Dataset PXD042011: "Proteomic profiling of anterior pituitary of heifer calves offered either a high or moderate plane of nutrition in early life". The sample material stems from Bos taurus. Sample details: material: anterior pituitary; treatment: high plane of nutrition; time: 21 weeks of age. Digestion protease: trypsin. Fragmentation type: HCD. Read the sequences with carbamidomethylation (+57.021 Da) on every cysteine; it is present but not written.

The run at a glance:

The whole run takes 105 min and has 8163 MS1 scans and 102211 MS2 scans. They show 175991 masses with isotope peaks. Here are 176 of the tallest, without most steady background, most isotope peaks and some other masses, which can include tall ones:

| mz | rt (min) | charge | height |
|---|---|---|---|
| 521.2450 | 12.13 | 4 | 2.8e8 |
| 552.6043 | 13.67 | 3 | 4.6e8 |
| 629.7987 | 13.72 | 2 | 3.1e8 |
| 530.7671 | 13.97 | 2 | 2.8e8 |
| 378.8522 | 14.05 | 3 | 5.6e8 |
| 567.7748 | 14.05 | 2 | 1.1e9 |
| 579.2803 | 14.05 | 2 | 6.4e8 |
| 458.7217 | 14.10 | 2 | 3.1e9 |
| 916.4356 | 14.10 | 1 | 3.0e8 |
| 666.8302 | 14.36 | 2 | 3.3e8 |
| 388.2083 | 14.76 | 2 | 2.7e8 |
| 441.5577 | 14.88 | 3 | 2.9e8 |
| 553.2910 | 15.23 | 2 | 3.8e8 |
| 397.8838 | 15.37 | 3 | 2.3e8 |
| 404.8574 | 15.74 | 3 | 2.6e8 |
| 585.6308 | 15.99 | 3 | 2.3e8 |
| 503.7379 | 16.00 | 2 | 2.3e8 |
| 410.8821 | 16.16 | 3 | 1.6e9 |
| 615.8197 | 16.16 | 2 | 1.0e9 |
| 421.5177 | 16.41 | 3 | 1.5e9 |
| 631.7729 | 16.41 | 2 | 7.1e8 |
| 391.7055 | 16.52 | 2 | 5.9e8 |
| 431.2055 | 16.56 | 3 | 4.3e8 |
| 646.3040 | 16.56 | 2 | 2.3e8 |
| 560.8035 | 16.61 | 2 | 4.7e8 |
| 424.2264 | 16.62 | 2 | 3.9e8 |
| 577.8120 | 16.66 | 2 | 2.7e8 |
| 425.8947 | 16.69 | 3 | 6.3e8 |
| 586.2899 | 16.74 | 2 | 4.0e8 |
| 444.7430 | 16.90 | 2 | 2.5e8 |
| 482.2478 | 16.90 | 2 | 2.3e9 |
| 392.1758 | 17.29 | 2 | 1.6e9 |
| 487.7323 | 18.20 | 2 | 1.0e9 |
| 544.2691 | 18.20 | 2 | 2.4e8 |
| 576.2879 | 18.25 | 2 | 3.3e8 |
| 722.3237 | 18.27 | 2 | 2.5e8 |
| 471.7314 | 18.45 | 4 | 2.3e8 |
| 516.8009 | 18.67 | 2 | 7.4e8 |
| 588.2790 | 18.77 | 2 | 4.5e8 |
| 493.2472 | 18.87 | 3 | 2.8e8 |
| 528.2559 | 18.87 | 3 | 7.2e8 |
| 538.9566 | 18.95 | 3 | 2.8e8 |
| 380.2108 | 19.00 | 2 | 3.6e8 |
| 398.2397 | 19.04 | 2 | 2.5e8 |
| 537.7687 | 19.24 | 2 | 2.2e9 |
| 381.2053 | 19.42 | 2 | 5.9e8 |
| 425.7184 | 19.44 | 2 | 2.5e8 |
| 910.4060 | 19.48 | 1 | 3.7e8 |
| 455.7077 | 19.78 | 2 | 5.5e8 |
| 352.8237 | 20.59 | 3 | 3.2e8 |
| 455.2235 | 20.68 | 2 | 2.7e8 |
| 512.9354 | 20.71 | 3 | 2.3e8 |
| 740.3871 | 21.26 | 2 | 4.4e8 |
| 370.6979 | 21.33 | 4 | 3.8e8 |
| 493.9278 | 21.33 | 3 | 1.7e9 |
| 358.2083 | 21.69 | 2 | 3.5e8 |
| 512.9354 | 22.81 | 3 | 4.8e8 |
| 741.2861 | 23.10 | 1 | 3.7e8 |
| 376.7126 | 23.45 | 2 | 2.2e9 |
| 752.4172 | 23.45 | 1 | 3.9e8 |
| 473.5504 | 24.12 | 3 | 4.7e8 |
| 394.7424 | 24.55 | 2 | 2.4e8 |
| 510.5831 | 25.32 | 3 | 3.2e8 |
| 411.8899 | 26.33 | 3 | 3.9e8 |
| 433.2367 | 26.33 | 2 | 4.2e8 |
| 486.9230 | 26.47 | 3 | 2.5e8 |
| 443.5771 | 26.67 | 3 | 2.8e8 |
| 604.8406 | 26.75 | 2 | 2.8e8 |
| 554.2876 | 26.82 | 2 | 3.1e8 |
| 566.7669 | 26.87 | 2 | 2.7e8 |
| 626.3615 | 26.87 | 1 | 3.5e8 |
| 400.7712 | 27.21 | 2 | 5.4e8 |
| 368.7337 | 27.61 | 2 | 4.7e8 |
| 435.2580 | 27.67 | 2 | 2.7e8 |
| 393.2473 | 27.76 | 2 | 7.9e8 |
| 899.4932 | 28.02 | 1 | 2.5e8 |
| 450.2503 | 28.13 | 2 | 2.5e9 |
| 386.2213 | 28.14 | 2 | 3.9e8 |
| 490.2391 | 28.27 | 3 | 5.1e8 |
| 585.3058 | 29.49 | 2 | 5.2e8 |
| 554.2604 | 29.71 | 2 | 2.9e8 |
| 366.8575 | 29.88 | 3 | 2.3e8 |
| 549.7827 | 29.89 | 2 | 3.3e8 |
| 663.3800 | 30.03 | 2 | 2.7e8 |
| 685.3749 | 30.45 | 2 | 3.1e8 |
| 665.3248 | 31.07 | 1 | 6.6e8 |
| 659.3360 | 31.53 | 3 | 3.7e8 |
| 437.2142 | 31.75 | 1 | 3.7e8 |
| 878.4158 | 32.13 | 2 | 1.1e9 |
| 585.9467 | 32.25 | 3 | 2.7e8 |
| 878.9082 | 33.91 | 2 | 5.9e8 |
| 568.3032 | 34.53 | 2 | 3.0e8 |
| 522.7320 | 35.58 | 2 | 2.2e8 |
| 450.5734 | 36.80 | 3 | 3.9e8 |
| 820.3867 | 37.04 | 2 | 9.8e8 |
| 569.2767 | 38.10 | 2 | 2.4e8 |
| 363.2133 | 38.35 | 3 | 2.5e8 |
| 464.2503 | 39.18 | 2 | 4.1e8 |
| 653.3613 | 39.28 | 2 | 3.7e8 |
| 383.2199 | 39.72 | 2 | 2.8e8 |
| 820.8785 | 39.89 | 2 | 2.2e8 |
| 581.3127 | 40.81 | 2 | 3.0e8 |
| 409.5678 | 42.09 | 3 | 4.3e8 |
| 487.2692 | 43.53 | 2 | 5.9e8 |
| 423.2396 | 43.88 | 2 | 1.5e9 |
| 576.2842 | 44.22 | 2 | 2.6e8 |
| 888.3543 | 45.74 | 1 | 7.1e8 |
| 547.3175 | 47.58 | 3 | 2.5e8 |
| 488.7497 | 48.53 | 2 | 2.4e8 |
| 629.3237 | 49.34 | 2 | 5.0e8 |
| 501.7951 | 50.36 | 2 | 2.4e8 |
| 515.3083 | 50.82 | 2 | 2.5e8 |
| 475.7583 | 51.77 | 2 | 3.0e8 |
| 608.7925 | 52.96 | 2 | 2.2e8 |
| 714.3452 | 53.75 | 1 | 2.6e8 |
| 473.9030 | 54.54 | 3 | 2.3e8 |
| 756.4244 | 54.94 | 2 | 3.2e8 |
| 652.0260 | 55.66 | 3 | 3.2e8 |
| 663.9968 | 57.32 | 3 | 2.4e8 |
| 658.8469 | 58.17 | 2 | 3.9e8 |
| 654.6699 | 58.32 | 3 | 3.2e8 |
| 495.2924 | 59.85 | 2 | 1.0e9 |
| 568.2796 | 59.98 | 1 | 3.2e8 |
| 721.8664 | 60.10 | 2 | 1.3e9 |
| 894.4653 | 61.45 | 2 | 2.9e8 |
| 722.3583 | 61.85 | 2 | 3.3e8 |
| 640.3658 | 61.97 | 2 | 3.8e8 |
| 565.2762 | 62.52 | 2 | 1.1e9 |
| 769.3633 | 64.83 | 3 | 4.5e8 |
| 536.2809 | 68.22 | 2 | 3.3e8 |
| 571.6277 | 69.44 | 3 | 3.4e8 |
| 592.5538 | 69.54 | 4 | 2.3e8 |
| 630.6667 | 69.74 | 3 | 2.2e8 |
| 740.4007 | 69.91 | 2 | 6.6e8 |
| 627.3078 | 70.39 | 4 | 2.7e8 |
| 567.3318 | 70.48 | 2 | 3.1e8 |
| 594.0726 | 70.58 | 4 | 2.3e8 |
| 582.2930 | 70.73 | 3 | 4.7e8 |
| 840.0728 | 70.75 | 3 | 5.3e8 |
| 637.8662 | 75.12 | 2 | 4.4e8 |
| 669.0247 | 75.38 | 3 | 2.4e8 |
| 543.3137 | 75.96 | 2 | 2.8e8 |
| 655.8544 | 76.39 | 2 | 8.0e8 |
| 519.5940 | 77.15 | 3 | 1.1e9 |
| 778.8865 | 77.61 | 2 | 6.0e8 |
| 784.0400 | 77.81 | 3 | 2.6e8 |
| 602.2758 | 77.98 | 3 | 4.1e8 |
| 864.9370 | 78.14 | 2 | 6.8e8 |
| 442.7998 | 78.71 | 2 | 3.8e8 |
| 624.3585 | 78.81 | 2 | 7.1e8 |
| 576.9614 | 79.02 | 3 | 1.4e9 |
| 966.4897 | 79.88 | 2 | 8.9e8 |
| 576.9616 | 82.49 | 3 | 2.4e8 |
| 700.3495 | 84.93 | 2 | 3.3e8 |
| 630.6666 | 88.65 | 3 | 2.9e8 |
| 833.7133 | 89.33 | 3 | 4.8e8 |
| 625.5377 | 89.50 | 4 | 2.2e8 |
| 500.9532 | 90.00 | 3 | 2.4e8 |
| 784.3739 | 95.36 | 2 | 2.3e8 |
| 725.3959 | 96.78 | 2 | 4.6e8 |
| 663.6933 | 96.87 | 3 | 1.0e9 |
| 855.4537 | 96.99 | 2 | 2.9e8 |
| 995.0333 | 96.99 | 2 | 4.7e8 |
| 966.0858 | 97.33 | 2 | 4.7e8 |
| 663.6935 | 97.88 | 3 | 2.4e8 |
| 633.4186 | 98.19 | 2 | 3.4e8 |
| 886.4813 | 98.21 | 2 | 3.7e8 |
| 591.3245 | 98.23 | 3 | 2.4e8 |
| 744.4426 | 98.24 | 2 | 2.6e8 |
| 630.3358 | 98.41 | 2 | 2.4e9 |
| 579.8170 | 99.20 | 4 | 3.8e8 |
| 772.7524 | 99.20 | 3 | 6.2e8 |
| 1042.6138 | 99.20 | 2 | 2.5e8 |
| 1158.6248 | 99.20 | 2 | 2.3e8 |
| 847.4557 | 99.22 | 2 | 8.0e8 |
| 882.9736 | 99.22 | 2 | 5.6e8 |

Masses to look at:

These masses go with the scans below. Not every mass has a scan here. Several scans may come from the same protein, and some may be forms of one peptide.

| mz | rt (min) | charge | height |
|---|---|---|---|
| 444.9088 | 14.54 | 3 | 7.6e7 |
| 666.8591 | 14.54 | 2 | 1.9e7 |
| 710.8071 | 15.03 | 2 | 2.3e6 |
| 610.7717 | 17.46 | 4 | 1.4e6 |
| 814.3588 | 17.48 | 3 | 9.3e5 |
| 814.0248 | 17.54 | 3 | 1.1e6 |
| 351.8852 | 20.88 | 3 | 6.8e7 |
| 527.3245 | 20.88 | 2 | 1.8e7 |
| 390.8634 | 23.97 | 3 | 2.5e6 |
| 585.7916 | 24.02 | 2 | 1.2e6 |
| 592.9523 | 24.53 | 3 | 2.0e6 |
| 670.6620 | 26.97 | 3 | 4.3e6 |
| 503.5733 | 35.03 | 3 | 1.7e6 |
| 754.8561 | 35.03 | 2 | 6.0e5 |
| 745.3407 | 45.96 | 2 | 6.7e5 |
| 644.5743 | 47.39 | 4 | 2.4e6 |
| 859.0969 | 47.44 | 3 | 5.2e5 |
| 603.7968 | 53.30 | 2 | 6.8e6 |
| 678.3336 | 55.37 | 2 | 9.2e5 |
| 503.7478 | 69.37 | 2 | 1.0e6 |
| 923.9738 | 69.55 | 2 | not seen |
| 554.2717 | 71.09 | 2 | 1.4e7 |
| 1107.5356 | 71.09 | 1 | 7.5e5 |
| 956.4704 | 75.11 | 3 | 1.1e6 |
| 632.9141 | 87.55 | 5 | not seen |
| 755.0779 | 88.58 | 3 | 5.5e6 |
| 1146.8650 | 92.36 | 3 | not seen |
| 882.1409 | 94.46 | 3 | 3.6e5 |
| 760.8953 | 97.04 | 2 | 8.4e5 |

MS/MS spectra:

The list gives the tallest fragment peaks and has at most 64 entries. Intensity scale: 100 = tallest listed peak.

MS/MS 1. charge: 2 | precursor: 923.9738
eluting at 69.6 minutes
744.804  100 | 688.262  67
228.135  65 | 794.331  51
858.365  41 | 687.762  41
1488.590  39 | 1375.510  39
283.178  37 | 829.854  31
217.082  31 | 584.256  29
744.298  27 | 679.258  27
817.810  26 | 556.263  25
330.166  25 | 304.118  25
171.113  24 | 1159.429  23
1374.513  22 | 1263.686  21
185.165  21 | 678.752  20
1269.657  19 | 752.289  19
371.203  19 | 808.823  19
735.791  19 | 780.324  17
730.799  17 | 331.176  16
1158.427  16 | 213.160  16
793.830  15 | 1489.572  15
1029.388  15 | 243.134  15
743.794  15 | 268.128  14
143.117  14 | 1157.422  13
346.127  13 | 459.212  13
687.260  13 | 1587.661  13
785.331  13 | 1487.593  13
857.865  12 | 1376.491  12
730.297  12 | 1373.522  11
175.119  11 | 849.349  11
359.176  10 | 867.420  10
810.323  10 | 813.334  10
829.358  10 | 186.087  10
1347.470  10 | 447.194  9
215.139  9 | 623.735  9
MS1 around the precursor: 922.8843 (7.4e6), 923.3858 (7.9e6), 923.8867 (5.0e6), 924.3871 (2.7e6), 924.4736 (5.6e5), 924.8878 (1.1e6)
Proposed peptide: FNANHPFLFFIQHSK (60%)
Peak assignments: [(371.203, "y3"), (447.194, "b4"), (556.263, "a5"), (584.256, "b5"), (1263.686, "y10")]

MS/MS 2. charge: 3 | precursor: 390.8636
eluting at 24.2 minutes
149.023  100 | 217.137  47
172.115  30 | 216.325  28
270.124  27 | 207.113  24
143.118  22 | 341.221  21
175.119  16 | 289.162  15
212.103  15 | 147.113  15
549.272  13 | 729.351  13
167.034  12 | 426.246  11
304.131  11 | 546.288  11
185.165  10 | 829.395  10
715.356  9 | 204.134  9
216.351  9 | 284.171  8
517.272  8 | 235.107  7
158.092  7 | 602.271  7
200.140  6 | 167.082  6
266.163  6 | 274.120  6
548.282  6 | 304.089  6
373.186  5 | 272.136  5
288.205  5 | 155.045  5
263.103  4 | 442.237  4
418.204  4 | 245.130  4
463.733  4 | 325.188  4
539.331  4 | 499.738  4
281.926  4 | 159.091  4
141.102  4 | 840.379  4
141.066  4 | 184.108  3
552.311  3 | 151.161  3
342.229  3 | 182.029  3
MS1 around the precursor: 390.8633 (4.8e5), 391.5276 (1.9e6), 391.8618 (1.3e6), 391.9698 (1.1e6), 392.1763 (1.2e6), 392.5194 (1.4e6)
Proposed peptide: MIPNLCTHGK (99%)
Peak assignments: [(147.113, "y1"), (204.134, "y2"), (217.137, "a2"), (245.130, "b2"), (442.237, "y4"), (463.733, "y8²⁺"), (602.271, "y5"), (715.356, "y6"), (729.351, "b6"), (829.395, "y7")]

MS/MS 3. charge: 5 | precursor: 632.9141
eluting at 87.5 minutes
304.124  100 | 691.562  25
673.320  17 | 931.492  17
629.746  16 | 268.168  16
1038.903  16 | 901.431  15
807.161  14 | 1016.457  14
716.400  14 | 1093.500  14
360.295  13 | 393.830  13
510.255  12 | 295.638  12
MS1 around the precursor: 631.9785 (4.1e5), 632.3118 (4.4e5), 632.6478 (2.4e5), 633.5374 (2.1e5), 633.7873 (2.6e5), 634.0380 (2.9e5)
Proposed peptide: MHAAYVRPGGVHQDLPLGLMDDIYEFSK as its M+1 isotope (60%)
Peak assignments: [(510.255, "y4"), (673.320, "b6"), (901.431, "y7"), (1016.457, "y8")]

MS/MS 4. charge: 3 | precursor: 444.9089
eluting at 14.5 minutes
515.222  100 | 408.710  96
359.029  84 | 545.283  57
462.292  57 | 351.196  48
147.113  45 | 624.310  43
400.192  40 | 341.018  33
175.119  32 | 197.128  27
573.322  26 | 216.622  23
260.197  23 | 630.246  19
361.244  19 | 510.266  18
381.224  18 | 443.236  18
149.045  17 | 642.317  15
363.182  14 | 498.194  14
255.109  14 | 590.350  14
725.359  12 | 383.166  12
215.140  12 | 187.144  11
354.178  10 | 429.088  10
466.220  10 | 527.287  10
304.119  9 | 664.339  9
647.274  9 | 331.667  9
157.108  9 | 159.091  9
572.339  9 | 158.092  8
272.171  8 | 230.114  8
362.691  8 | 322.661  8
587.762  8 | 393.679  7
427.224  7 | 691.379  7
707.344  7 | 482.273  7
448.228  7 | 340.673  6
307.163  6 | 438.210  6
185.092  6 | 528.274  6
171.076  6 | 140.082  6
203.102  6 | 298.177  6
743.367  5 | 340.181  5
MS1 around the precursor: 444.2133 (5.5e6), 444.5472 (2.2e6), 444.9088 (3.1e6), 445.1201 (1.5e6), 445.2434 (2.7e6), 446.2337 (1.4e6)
Proposed peptide: ELRENTQTTIK (99%)
Peak assignments: [(147.113, "y1"), (215.140, "a2"), (260.197, "y2"), (361.244, "y3"), (363.182, "b6-H2O²⁺"), (381.224, "b3-H2O"), (400.192, "int. REN"), (462.292, "y4"), (510.266, "b4-H2O"), (528.274, "b4"), (572.339, "y5-H2O"), (573.322, "y5-NH3"), (590.350, "y5"), (624.310, "b5-H2O"), (642.317, "b5"), (725.359, "b6-H2O"), (743.367, "b6")]

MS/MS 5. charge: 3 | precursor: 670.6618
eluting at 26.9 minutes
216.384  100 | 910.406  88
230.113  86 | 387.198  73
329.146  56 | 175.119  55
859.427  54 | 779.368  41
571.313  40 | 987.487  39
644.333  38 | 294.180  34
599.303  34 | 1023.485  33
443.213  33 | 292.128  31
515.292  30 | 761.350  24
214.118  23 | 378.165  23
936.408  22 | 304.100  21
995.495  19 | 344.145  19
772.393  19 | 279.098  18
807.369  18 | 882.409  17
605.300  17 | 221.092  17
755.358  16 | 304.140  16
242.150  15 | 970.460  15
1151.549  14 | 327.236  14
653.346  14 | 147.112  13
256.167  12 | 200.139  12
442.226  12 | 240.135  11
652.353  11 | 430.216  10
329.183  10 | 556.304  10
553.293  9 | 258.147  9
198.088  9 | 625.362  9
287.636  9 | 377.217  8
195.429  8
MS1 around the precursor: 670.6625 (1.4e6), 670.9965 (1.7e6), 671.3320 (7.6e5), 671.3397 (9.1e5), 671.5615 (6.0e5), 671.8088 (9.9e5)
Proposed peptide: ERYGVSSMIQSQEKPDR (99%)
Peak assignments: [(175.119, "y1"), (221.092, "int. YG"), (242.150, "int. IQ"), (258.147, "y4²⁺"), (329.183, "int. IQS"), (387.198, "y3"), (430.216, "y7²⁺"), (515.292, "y4"), (605.300, "b5"), (644.333, "y5"), (755.358, "y6-NH3"), (761.350, "b7-H2O"), (772.393, "y6"), (779.368, "b7"), (859.427, "y7"), (882.409, "a8"), (910.406, "b8"), (970.460, "y8-NH3"), (987.487, "y8"), (995.495, "a9"), (1023.485, "b9"), (1151.549, "b10")]

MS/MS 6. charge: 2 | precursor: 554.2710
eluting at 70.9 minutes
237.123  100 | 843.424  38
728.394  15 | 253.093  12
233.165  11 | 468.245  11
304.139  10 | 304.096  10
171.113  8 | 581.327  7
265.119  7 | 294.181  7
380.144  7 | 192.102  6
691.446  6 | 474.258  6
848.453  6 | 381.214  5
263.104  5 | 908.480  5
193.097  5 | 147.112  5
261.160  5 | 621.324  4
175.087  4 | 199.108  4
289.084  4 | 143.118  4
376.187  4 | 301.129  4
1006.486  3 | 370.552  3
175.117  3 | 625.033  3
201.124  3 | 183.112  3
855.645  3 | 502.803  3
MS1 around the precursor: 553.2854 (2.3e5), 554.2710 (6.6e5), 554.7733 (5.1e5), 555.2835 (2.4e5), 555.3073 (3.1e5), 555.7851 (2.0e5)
Proposed peptide: TYDFLSSFK (99%)
Peak assignments: [(147.112, "y1"), (183.112, "int. LS-H2O"), (201.124, "int. LS"), (233.165, "int. FL-CO"), (237.123, "a2"), (261.160, "int. FL"), (263.104, "int. DF"), (265.119, "b2"), (294.181, "y2"), (376.187, "int. DFL"), (380.144, "b3"), (381.214, "y3"), (468.245, "y4"), (581.327, "y5"), (728.394, "y6"), (843.424, "y7"), (1006.486, "y8")]

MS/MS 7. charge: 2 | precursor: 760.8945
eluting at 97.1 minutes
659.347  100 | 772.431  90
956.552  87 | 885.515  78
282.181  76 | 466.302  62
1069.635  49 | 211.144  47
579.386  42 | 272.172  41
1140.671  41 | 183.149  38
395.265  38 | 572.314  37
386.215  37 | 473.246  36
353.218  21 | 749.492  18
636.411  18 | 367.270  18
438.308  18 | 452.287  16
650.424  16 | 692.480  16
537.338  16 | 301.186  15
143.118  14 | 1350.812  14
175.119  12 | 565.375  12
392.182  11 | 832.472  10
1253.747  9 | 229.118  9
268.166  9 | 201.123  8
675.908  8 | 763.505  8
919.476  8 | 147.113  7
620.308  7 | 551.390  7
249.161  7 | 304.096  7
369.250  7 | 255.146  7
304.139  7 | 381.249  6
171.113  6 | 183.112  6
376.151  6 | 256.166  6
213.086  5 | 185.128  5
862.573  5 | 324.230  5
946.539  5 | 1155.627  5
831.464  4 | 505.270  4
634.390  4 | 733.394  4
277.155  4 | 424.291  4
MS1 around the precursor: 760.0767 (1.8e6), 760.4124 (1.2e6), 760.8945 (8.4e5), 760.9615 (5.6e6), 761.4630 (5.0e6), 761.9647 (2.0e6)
Proposed peptide: IPDYLWLGLDGMK (90%)
Peak assignments: [(147.113, "y1"), (183.149, "a2"), (211.144, "b2"), (620.308, "y6"), (733.394, "y7"), (919.476, "y8")]

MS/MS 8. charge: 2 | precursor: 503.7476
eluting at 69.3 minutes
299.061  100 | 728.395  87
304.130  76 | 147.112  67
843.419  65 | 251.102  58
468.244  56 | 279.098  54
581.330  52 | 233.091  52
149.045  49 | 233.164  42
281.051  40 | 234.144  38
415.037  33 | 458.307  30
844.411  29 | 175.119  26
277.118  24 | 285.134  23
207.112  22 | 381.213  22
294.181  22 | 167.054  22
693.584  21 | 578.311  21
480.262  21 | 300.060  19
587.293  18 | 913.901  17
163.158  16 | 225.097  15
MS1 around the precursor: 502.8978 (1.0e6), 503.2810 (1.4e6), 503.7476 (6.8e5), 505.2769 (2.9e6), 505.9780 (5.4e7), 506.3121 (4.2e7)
Relative to scan 6, this peptide measures about 101.05 Da lighter. Recurring here: scan 6's y1, y2, y3, y4, y5, y6 and y7. Shifted by that mass: that scan's b3 to 279.098 (b2 here).
Proposed peptide: YDFLSSFK (99%)
Peak assignments: [(147.112, "y1"), (251.102, "a2"), (279.098, "b2"), (294.181, "y2"), (381.213, "y3"), (468.244, "y4"), (581.330, "y5"), (728.395, "y6"), (843.419, "y7")]

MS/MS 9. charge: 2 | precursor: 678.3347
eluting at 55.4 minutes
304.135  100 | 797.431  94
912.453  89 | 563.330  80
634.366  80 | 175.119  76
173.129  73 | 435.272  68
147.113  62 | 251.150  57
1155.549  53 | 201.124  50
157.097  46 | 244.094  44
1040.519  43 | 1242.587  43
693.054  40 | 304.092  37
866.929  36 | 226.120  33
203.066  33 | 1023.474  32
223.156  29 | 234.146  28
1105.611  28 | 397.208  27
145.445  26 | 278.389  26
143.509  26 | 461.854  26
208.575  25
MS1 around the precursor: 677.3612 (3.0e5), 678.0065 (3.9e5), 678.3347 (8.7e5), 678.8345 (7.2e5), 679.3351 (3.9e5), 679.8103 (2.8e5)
Proposed peptide: LSDQDYAQFIR (99%)
Peak assignments: [(173.129, "a2"), (175.119, "y1"), (201.124, "b2"), (203.066, "int. SD"), (244.094, "int. DQ"), (435.272, "y3"), (563.330, "y4"), (634.366, "y5"), (797.431, "y6"), (912.453, "y7"), (1040.519, "y8"), (1155.549, "y9"), (1242.587, "y10")]

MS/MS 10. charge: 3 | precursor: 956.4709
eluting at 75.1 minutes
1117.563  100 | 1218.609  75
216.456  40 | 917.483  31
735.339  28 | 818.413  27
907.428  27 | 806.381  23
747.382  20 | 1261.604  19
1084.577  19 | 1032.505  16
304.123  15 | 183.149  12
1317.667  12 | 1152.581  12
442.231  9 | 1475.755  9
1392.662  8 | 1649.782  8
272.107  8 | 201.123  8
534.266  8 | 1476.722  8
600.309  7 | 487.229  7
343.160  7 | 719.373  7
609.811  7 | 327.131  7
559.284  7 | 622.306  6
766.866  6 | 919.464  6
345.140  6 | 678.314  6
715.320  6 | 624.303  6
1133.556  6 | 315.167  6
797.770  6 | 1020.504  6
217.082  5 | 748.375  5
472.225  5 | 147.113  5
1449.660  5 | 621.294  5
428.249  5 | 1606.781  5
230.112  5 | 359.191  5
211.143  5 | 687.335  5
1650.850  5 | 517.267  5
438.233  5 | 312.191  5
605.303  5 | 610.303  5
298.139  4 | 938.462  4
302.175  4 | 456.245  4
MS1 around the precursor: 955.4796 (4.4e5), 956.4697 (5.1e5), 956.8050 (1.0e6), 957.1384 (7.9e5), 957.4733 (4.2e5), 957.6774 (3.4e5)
Proposed peptide: SRQDLFAVDTQMGTVTPLTAGGSGGSWK (99%)
Peak assignments: [(147.113, "y1"), (183.149, "int. PL-CO"), (201.123, "int. TV"), (211.143, "int. PL"), (217.082, "int. DT"), (230.112, "int. TQ"), (312.191, "int. TPL"), (327.131, "int. DTQ-H2O"), (345.140, "int. DTQ"), (359.191, "int. GTVT"), (487.229, "b4"), (534.266, "y5"), (559.284, "y12²⁺"), (600.309, "b5"), (609.811, "y13²⁺"), (621.294, "y6"), (622.306, "b11-H2O²⁺"), (678.314, "y7"), (735.339, "y8"), (747.382, "b6"), (766.866, "b14-H2O²⁺"), (806.381, "y9"), (818.413, "b7"), (907.428, "y10"), (917.483, "b8"), (1020.504, "y11"), (1032.505, "b9"), (1117.563, "y12"), (1133.556, "b10"), (1218.609, "y13"), (1261.604, "b11"), (1317.667, "y14"), (1392.662, "b12"), (1449.660, "b13"), (1475.755, "y16"), (1606.781, "y17"), (1649.782, "b15")]

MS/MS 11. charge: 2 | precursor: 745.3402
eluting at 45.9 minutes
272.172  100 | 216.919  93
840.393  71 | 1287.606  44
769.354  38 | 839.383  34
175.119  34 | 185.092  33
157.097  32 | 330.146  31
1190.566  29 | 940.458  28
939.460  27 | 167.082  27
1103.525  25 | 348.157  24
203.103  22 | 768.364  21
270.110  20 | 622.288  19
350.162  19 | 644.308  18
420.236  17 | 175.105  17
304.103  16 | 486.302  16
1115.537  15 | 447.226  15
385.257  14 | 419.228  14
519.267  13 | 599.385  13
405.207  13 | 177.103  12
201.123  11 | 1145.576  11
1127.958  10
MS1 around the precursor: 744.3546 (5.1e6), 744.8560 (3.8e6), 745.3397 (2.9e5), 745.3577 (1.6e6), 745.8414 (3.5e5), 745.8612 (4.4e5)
Proposed peptide: [+42.0106]-ASSSGNDDDLTIPR (90%)
Peak assignments: [(175.119, "y1"), (270.110, "b3-H2O"), (272.172, "y2"), (385.257, "y3"), (486.302, "y4"), (599.385, "y5"), (1115.537, "y10")]

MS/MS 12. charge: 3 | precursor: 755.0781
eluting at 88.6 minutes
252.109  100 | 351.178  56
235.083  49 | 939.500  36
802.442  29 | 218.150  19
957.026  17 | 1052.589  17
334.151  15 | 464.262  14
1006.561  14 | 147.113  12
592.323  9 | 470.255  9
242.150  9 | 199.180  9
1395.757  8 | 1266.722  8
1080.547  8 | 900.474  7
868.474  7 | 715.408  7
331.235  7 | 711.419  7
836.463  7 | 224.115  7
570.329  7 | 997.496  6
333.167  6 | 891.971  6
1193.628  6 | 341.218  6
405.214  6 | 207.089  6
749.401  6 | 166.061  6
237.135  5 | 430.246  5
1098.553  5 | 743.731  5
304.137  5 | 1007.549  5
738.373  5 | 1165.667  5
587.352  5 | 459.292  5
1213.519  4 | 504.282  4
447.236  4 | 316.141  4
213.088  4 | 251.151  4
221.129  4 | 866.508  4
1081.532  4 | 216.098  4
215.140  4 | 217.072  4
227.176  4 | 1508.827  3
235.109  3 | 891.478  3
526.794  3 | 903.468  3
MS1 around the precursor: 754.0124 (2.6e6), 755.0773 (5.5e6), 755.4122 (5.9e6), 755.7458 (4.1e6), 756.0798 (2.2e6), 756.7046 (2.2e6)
Proposed peptide: NHVIQYLETLLHSQQQLAK (99%)
Peak assignments: [(147.113, "y1"), (199.180, "int. LL-CO"), (215.140, "int. TL"), (216.098, "int. SQ"), (218.150, "y2"), (224.115, "a2"), (227.176, "int. LL"), (235.083, "b2-NH3"), (237.135, "int. HV"), (242.150, "int. IQ"), (251.151, "int. LH"), (252.109, "b2"), (331.235, "y3"), (333.167, "b3-H2O"), (334.151, "b3-NH3"), (341.218, "int. VIQ"), (351.178, "b3"), (405.214, "int. IQY"), (447.236, "b4-NH3"), (459.292, "y4"), (464.262, "b4"), (470.255, "y8²⁺"), (504.282, "int. VIQY"), (526.794, "y9²⁺"), (570.329, "y5-NH3"), (587.352, "y5"), (592.323, "b5"), (715.408, "y6"), (749.401, "prec-NH3³⁺"), (802.442, "y7"), (836.463, "y14²⁺"), (868.474, "b7"), (891.478, "y15-H2O²⁺"), (891.971, "y15-NH3²⁺"), (900.474, "y15²⁺"), (939.500, "y8"), (957.026, "y16²⁺"), (997.496, "b8"), (1006.561, "y17²⁺"), (1052.589, "y9"), (1080.547, "b9-H2O"), (1081.532, "b9-NH3"), (1098.553, "b9"), (1165.667, "y10"), (1193.628, "b10-H2O"), (1266.722, "y11"), (1395.757, "y12"), (1508.827, "y13")]

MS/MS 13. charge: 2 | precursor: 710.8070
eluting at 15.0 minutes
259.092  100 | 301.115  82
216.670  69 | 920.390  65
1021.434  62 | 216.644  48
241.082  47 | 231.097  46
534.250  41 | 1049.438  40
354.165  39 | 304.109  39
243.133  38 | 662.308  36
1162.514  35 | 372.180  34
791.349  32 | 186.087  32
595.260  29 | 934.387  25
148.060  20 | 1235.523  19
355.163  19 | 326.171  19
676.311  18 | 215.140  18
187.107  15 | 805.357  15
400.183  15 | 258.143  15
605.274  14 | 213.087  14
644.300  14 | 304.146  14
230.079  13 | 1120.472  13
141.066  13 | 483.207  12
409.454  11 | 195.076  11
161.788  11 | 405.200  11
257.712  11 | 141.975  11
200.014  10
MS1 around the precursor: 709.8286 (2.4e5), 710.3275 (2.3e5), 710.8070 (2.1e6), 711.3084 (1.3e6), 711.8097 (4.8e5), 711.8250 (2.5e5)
Proposed peptide: ANDVSEEAAEEEK (99%)
Peak assignments: [(186.087, "b2"), (258.143, "y2-H2O"), (301.115, "b3"), (400.183, "b4"), (405.200, "y3"), (534.250, "y4"), (605.274, "y5"), (676.311, "y6"), (805.357, "y7"), (934.387, "y8"), (1021.434, "y9"), (1235.523, "y11")]

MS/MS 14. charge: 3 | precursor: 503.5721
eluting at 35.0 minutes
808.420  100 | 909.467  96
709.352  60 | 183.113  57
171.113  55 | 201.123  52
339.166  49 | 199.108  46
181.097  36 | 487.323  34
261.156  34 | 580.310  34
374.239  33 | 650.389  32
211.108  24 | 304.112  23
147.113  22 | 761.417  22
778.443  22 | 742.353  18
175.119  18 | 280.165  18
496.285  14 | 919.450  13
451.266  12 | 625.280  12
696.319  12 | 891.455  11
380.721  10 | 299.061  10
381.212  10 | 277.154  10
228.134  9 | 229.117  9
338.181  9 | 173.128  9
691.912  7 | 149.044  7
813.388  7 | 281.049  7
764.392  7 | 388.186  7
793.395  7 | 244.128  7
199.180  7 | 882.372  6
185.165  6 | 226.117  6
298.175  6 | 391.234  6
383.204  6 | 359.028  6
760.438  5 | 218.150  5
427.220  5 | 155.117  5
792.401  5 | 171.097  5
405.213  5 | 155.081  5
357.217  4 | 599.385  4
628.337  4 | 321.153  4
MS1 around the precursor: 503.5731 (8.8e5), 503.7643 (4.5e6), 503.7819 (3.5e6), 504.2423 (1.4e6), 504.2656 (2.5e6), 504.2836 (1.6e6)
Proposed peptide: PREIMDAAEDYAK (90%)
Peak assignments: [(147.113, "y1"), (201.123, "y2-NH3"), (218.150, "y2"), (381.212, "y3"), (383.204, "b3"), (496.285, "b4"), (625.280, "y5"), (696.319, "y6"), (742.353, "b6"), (813.388, "b7"), (882.372, "y8")]

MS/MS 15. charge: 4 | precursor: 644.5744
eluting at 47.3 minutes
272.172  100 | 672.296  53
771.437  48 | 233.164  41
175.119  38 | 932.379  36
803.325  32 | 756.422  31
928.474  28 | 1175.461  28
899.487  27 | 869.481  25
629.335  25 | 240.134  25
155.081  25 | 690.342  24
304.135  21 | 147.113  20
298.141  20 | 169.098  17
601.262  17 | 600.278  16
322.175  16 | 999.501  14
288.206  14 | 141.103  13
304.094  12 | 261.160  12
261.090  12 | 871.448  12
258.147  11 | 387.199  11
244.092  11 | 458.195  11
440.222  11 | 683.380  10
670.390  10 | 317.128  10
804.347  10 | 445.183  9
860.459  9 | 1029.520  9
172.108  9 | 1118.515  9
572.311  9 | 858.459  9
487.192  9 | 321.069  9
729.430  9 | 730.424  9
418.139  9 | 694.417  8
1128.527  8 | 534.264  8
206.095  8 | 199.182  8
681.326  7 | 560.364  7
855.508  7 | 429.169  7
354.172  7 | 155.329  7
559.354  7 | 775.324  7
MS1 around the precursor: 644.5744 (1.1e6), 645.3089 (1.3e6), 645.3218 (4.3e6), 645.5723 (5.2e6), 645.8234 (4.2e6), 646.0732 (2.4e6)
Proposed peptide: LFQECCPQSTDRVVLIGGKPDR (90%)
Peak assignments: [(175.119, "y1"), (233.164, "a2"), (258.147, "y4²⁺"), (261.160, "b2"), (387.199, "y3"), (572.311, "y5"), (629.335, "y6"), (855.508, "y8"), (869.481, "y16²⁺"), (1029.520, "y18²⁺")]
Likely also present: REEGEAMEAGDLPEELR/3 at m/z 644.30, with b6 672.296, y6 756.422, y7 871.448, y8 928.474, b8 932.379, b11 1175.461

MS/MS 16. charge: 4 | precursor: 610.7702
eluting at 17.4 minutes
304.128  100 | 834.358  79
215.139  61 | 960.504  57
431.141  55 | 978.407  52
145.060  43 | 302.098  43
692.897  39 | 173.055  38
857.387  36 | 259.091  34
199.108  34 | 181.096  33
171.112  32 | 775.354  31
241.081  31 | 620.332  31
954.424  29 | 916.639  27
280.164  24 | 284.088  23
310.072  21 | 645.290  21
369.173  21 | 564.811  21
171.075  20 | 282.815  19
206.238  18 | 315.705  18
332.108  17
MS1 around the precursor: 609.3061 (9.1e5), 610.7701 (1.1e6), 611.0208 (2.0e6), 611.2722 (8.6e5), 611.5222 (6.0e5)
Proposed peptide: DGEEPTVYSDEEEPKDESTRK (90%)
Peak assignments: [(145.060, "a2"), (173.055, "b2"), (284.088, "b3-H2O"), (302.098, "b3"), (332.108, "int. SDE"), (431.141, "b4"), (620.332, "y5"), (775.354, "y13²⁺"), (960.504, "y8"), (978.407, "b9")]

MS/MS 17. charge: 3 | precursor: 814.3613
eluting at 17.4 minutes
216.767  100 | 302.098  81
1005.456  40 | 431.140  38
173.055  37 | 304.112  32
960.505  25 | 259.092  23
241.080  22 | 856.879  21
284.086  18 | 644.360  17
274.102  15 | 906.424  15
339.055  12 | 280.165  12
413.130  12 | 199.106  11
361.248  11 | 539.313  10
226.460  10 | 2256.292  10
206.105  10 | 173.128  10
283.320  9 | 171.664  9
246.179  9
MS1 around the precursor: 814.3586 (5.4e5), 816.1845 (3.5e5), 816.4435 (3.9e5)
Proposed peptide: DGEEPTVYSDEEEPKDESTRK as its M+1 isotope (90%)
Peak assignments: [(173.055, "b2"), (199.106, "int. PT"), (241.080, "int. EE-H2O"), (259.092, "int. EE"), (274.102, "a3"), (284.086, "b3-H2O"), (302.098, "b3"), (413.130, "b4-H2O"), (431.140, "b4"), (856.879, "y14²⁺"), (906.424, "y15²⁺"), (960.505, "y8"), (1005.456, "y17²⁺")]

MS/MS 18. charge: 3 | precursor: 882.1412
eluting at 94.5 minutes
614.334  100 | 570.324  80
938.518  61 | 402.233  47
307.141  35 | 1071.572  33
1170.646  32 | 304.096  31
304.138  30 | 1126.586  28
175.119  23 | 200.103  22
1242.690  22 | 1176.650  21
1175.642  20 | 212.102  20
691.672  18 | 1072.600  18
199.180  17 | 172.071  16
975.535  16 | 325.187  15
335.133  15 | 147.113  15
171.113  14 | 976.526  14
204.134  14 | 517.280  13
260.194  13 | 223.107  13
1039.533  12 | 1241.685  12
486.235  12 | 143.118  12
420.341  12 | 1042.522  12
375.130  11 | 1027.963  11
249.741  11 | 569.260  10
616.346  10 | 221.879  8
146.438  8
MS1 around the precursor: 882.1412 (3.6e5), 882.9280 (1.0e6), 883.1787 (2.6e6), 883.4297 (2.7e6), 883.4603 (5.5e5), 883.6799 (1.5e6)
Proposed peptide: LLTIDRDLMVAQFSTPNLPPCLK as its M+2 isotope (90%)
Peak assignments: [(147.113, "y1"), (199.180, "a2"), (260.194, "y2"), (325.187, "int. PNL"), (517.280, "y4"), (614.334, "y5"), (938.518, "y8"), (1071.572, "b9"), (1126.586, "y10"), (1170.646, "b10"), (1241.685, "b11"), (1242.690, "b11 M+1")]

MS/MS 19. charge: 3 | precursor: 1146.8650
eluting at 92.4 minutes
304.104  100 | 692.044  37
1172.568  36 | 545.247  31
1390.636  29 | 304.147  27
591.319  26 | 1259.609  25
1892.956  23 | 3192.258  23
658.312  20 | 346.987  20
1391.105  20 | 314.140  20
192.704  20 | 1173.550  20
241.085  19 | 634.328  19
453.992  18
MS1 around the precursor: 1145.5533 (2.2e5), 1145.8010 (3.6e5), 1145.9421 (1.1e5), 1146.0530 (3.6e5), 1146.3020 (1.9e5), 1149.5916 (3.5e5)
Proposed peptide: GMEGAVLPVWSAHGEGYMAFSSPELQAQMEAR as its M+2 isotope (60%)
Peak assignments: [(545.247, "b6"), (658.312, "b7"), (1172.568, "y10"), (1259.609, "y11")]

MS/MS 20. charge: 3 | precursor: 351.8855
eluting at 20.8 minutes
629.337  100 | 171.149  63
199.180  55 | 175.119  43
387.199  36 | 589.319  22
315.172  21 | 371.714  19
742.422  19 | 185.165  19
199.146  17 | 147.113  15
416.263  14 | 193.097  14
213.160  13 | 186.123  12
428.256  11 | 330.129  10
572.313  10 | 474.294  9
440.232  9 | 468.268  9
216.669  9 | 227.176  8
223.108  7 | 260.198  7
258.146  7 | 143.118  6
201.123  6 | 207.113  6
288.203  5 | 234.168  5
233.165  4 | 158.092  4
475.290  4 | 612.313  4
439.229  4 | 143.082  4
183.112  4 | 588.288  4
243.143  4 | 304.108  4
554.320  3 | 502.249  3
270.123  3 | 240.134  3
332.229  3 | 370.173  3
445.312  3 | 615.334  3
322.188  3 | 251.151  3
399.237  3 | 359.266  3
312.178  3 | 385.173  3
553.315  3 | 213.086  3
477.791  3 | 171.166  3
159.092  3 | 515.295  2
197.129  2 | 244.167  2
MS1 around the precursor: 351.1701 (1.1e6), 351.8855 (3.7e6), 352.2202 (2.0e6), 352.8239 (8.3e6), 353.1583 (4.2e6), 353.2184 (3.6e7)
Against scan 15, this peptide measures about 1521.63 Da lighter. Shared peaks include that scan's y1, y3, y5 and y6.
Proposed peptide: VVLIGGKPDR (99%)
Peak assignments: [(158.092, "y1-NH3"), (171.149, "a2"), (175.119, "y1"), (185.165, "int. VL-CO"), (186.123, "int. GK"), (199.146, "b2"), (199.180, "int. LI-CO"), (213.086, "int. PD"), (213.160, "int. VL"), (227.176, "int. LI"), (243.143, "int. GGK"), (315.172, "y6²⁺"), (370.173, "y3-NH3"), (371.714, "y7²⁺"), (387.199, "y3"), (428.256, "y8²⁺"), (477.791, "y9²⁺"), (515.295, "y4"), (572.313, "y5"), (612.313, "y6-NH3"), (629.337, "y6"), (742.422, "y7")]

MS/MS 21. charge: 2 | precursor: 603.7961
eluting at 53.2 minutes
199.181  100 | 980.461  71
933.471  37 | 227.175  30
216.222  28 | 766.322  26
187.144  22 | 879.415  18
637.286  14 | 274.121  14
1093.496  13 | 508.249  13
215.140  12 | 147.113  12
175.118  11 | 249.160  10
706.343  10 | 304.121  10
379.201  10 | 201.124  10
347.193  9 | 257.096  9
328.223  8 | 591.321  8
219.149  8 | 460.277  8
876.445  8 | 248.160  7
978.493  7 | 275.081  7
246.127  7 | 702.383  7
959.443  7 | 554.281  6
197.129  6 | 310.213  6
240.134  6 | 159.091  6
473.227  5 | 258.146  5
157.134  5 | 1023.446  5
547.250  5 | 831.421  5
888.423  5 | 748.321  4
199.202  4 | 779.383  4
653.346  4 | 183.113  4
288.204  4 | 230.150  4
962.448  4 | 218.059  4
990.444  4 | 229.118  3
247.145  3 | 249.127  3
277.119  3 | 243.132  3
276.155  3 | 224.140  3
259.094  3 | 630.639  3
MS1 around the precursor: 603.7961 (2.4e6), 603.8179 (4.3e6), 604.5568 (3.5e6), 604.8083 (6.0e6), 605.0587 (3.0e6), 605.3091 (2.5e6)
Proposed peptide: ICGGLDMLAEK (99%)
Peak assignments: [(147.113, "y1"), (246.127, "a2"), (258.146, "y2-H2O"), (274.121, "b2"), (276.155, "y2"), (347.193, "y3"), (460.277, "y4"), (547.250, "y10²⁺"), (591.321, "y5"), (706.343, "y6"), (876.445, "y8"), (933.471, "y9"), (1093.496, "y10")]
Likely also present: LITLEEEMTK/2 at m/z 603.82, with b2 227.175, y2 248.160, b3 328.223, y3 379.201, y5 637.286, y7 879.415, y8 980.461

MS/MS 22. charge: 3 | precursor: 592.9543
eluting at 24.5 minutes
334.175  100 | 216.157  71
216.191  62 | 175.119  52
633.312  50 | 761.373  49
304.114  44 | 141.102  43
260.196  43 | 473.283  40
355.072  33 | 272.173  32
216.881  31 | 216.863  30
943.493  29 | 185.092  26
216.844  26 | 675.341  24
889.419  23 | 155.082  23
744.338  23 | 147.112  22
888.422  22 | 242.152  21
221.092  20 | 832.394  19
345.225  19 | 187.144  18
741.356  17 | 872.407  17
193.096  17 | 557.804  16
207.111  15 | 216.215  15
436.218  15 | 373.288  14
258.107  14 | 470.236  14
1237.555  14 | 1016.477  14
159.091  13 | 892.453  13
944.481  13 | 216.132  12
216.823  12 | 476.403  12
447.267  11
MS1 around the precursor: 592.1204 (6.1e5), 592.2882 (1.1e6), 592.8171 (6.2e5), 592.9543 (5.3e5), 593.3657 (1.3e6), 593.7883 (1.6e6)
Proposed peptide: DPTRPSSFQQCQGLR (99%)
Peak assignments: [(175.119, "y1"), (185.092, "a2"), (345.225, "y3"), (470.236, "b4"), (473.283, "y4"), (633.312, "y5"), (741.356, "b7"), (761.373, "y6"), (872.407, "y7-NH3"), (888.422, "b8"), (889.419, "b8 M+1"), (1016.477, "b9")]

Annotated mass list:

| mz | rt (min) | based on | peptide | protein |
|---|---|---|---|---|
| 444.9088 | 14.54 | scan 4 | ELRENTQTTIK | HNRNPK |
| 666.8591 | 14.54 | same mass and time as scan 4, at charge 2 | ELRENTQTTIK | HNRNPK |
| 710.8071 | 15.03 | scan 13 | ANDVSEEAAEEEK | BRIX1 |
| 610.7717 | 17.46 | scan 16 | DGEEPTVYSDEEEPKDESTRK | a variant or close relative of PGRMC1 |
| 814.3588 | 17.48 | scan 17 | DGEEPTVYSDEEEPKDESTRK as its M+1 isotope | a variant or close relative of PGRMC1 |
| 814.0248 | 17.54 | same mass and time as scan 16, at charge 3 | DGEEPTVYSDEEEPKDESTRK | a variant or close relative of PGRMC1 |
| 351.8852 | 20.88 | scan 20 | VVLIGGKPDR | HNRNPK |
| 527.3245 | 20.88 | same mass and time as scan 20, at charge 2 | VVLIGGKPDR | HNRNPK |
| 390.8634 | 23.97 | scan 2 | MIPNLCTHGK | FBN1 |
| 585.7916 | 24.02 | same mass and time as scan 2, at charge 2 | MIPNLCTHGK | FBN1 |
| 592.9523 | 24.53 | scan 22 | DPTRPSSFQQCQGLR | PFAS |
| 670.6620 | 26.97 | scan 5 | ERYGVSSMIQSQEKPDR | DARS1 |
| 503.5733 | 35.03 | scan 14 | PREIMDAAEDYAK | DARS1 |
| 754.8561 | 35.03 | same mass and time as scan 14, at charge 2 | PREIMDAAEDYAK | DARS1 |
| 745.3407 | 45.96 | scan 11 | [+42.0106]-ASSSGNDDDLTIPR | DR1 |
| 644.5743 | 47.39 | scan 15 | LFQECCPQSTDRVVLIGGKPDR | HNRNPK |
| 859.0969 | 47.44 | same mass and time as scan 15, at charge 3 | LFQECCPQSTDRVVLIGGKPDR | HNRNPK |
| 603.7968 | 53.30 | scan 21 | ICGGLDMLAEK | ANP32B |
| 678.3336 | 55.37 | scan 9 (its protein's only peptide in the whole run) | LSDQDYAQFIR | MRPS9 (rests on one peptide) |
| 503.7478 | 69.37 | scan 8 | YDFLSSFK | SERPINB6 |
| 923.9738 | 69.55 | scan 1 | FNANHPFLFFIQHSK (uncertain) | SERPINB6, if the peptide is right |
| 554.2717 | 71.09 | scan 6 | TYDFLSSFK | SERPINB6 |
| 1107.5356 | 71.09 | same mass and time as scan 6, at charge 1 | TYDFLSSFK | SERPINB6 |
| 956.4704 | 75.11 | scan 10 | SRQDLFAVDTQMGTVTPLTAGGSGGSWK | APEH |
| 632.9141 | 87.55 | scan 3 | MHAAYVRPGGVHQDLPLGLMDDIYEFSK as its M+1 isotope (uncertain) | NDUFS2, if the peptide is right |
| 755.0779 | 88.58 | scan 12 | NHVIQYLETLLHSQQQLAK | SNX1 |
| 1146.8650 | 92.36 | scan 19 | GMEGAVLPVWSAHGEGYMAFSSPELQAQMEAR as its M+2 isotope (uncertain) | PFAS, if the peptide is right |
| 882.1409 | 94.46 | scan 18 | LLTIDRDLMVAQFSTPNLPPCLK as its M+2 isotope | APEH |
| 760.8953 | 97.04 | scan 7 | IPDYLWLGLDGMK | LSS |

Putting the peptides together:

- Scans 4, 15 and 20: 3 peptides of Heterogeneous nuclear ribonucleoprotein K (HNRNPK, Q3T0D0). These scans cover residues 169-201 of its 464 residues.
- Scans 5 and 14: 2 peptides of Aspartate--tRNA ligase, cytoplasmic (DARS1, Q3SYZ4). These scans cover residues 14-43 of its 501 residues.
- Scans 6 and 8: 2 peptides of Serpin B6 (SERPINB6, O02739). These scans cover residues 100-108 of its 378 residues. Scan 1 may belong here too.
- Scans 10 and 18: 2 peptides of Acylamino-acid-releasing enzyme (APEH, P80227). These scans cover residues 382-432 of its 730 residues.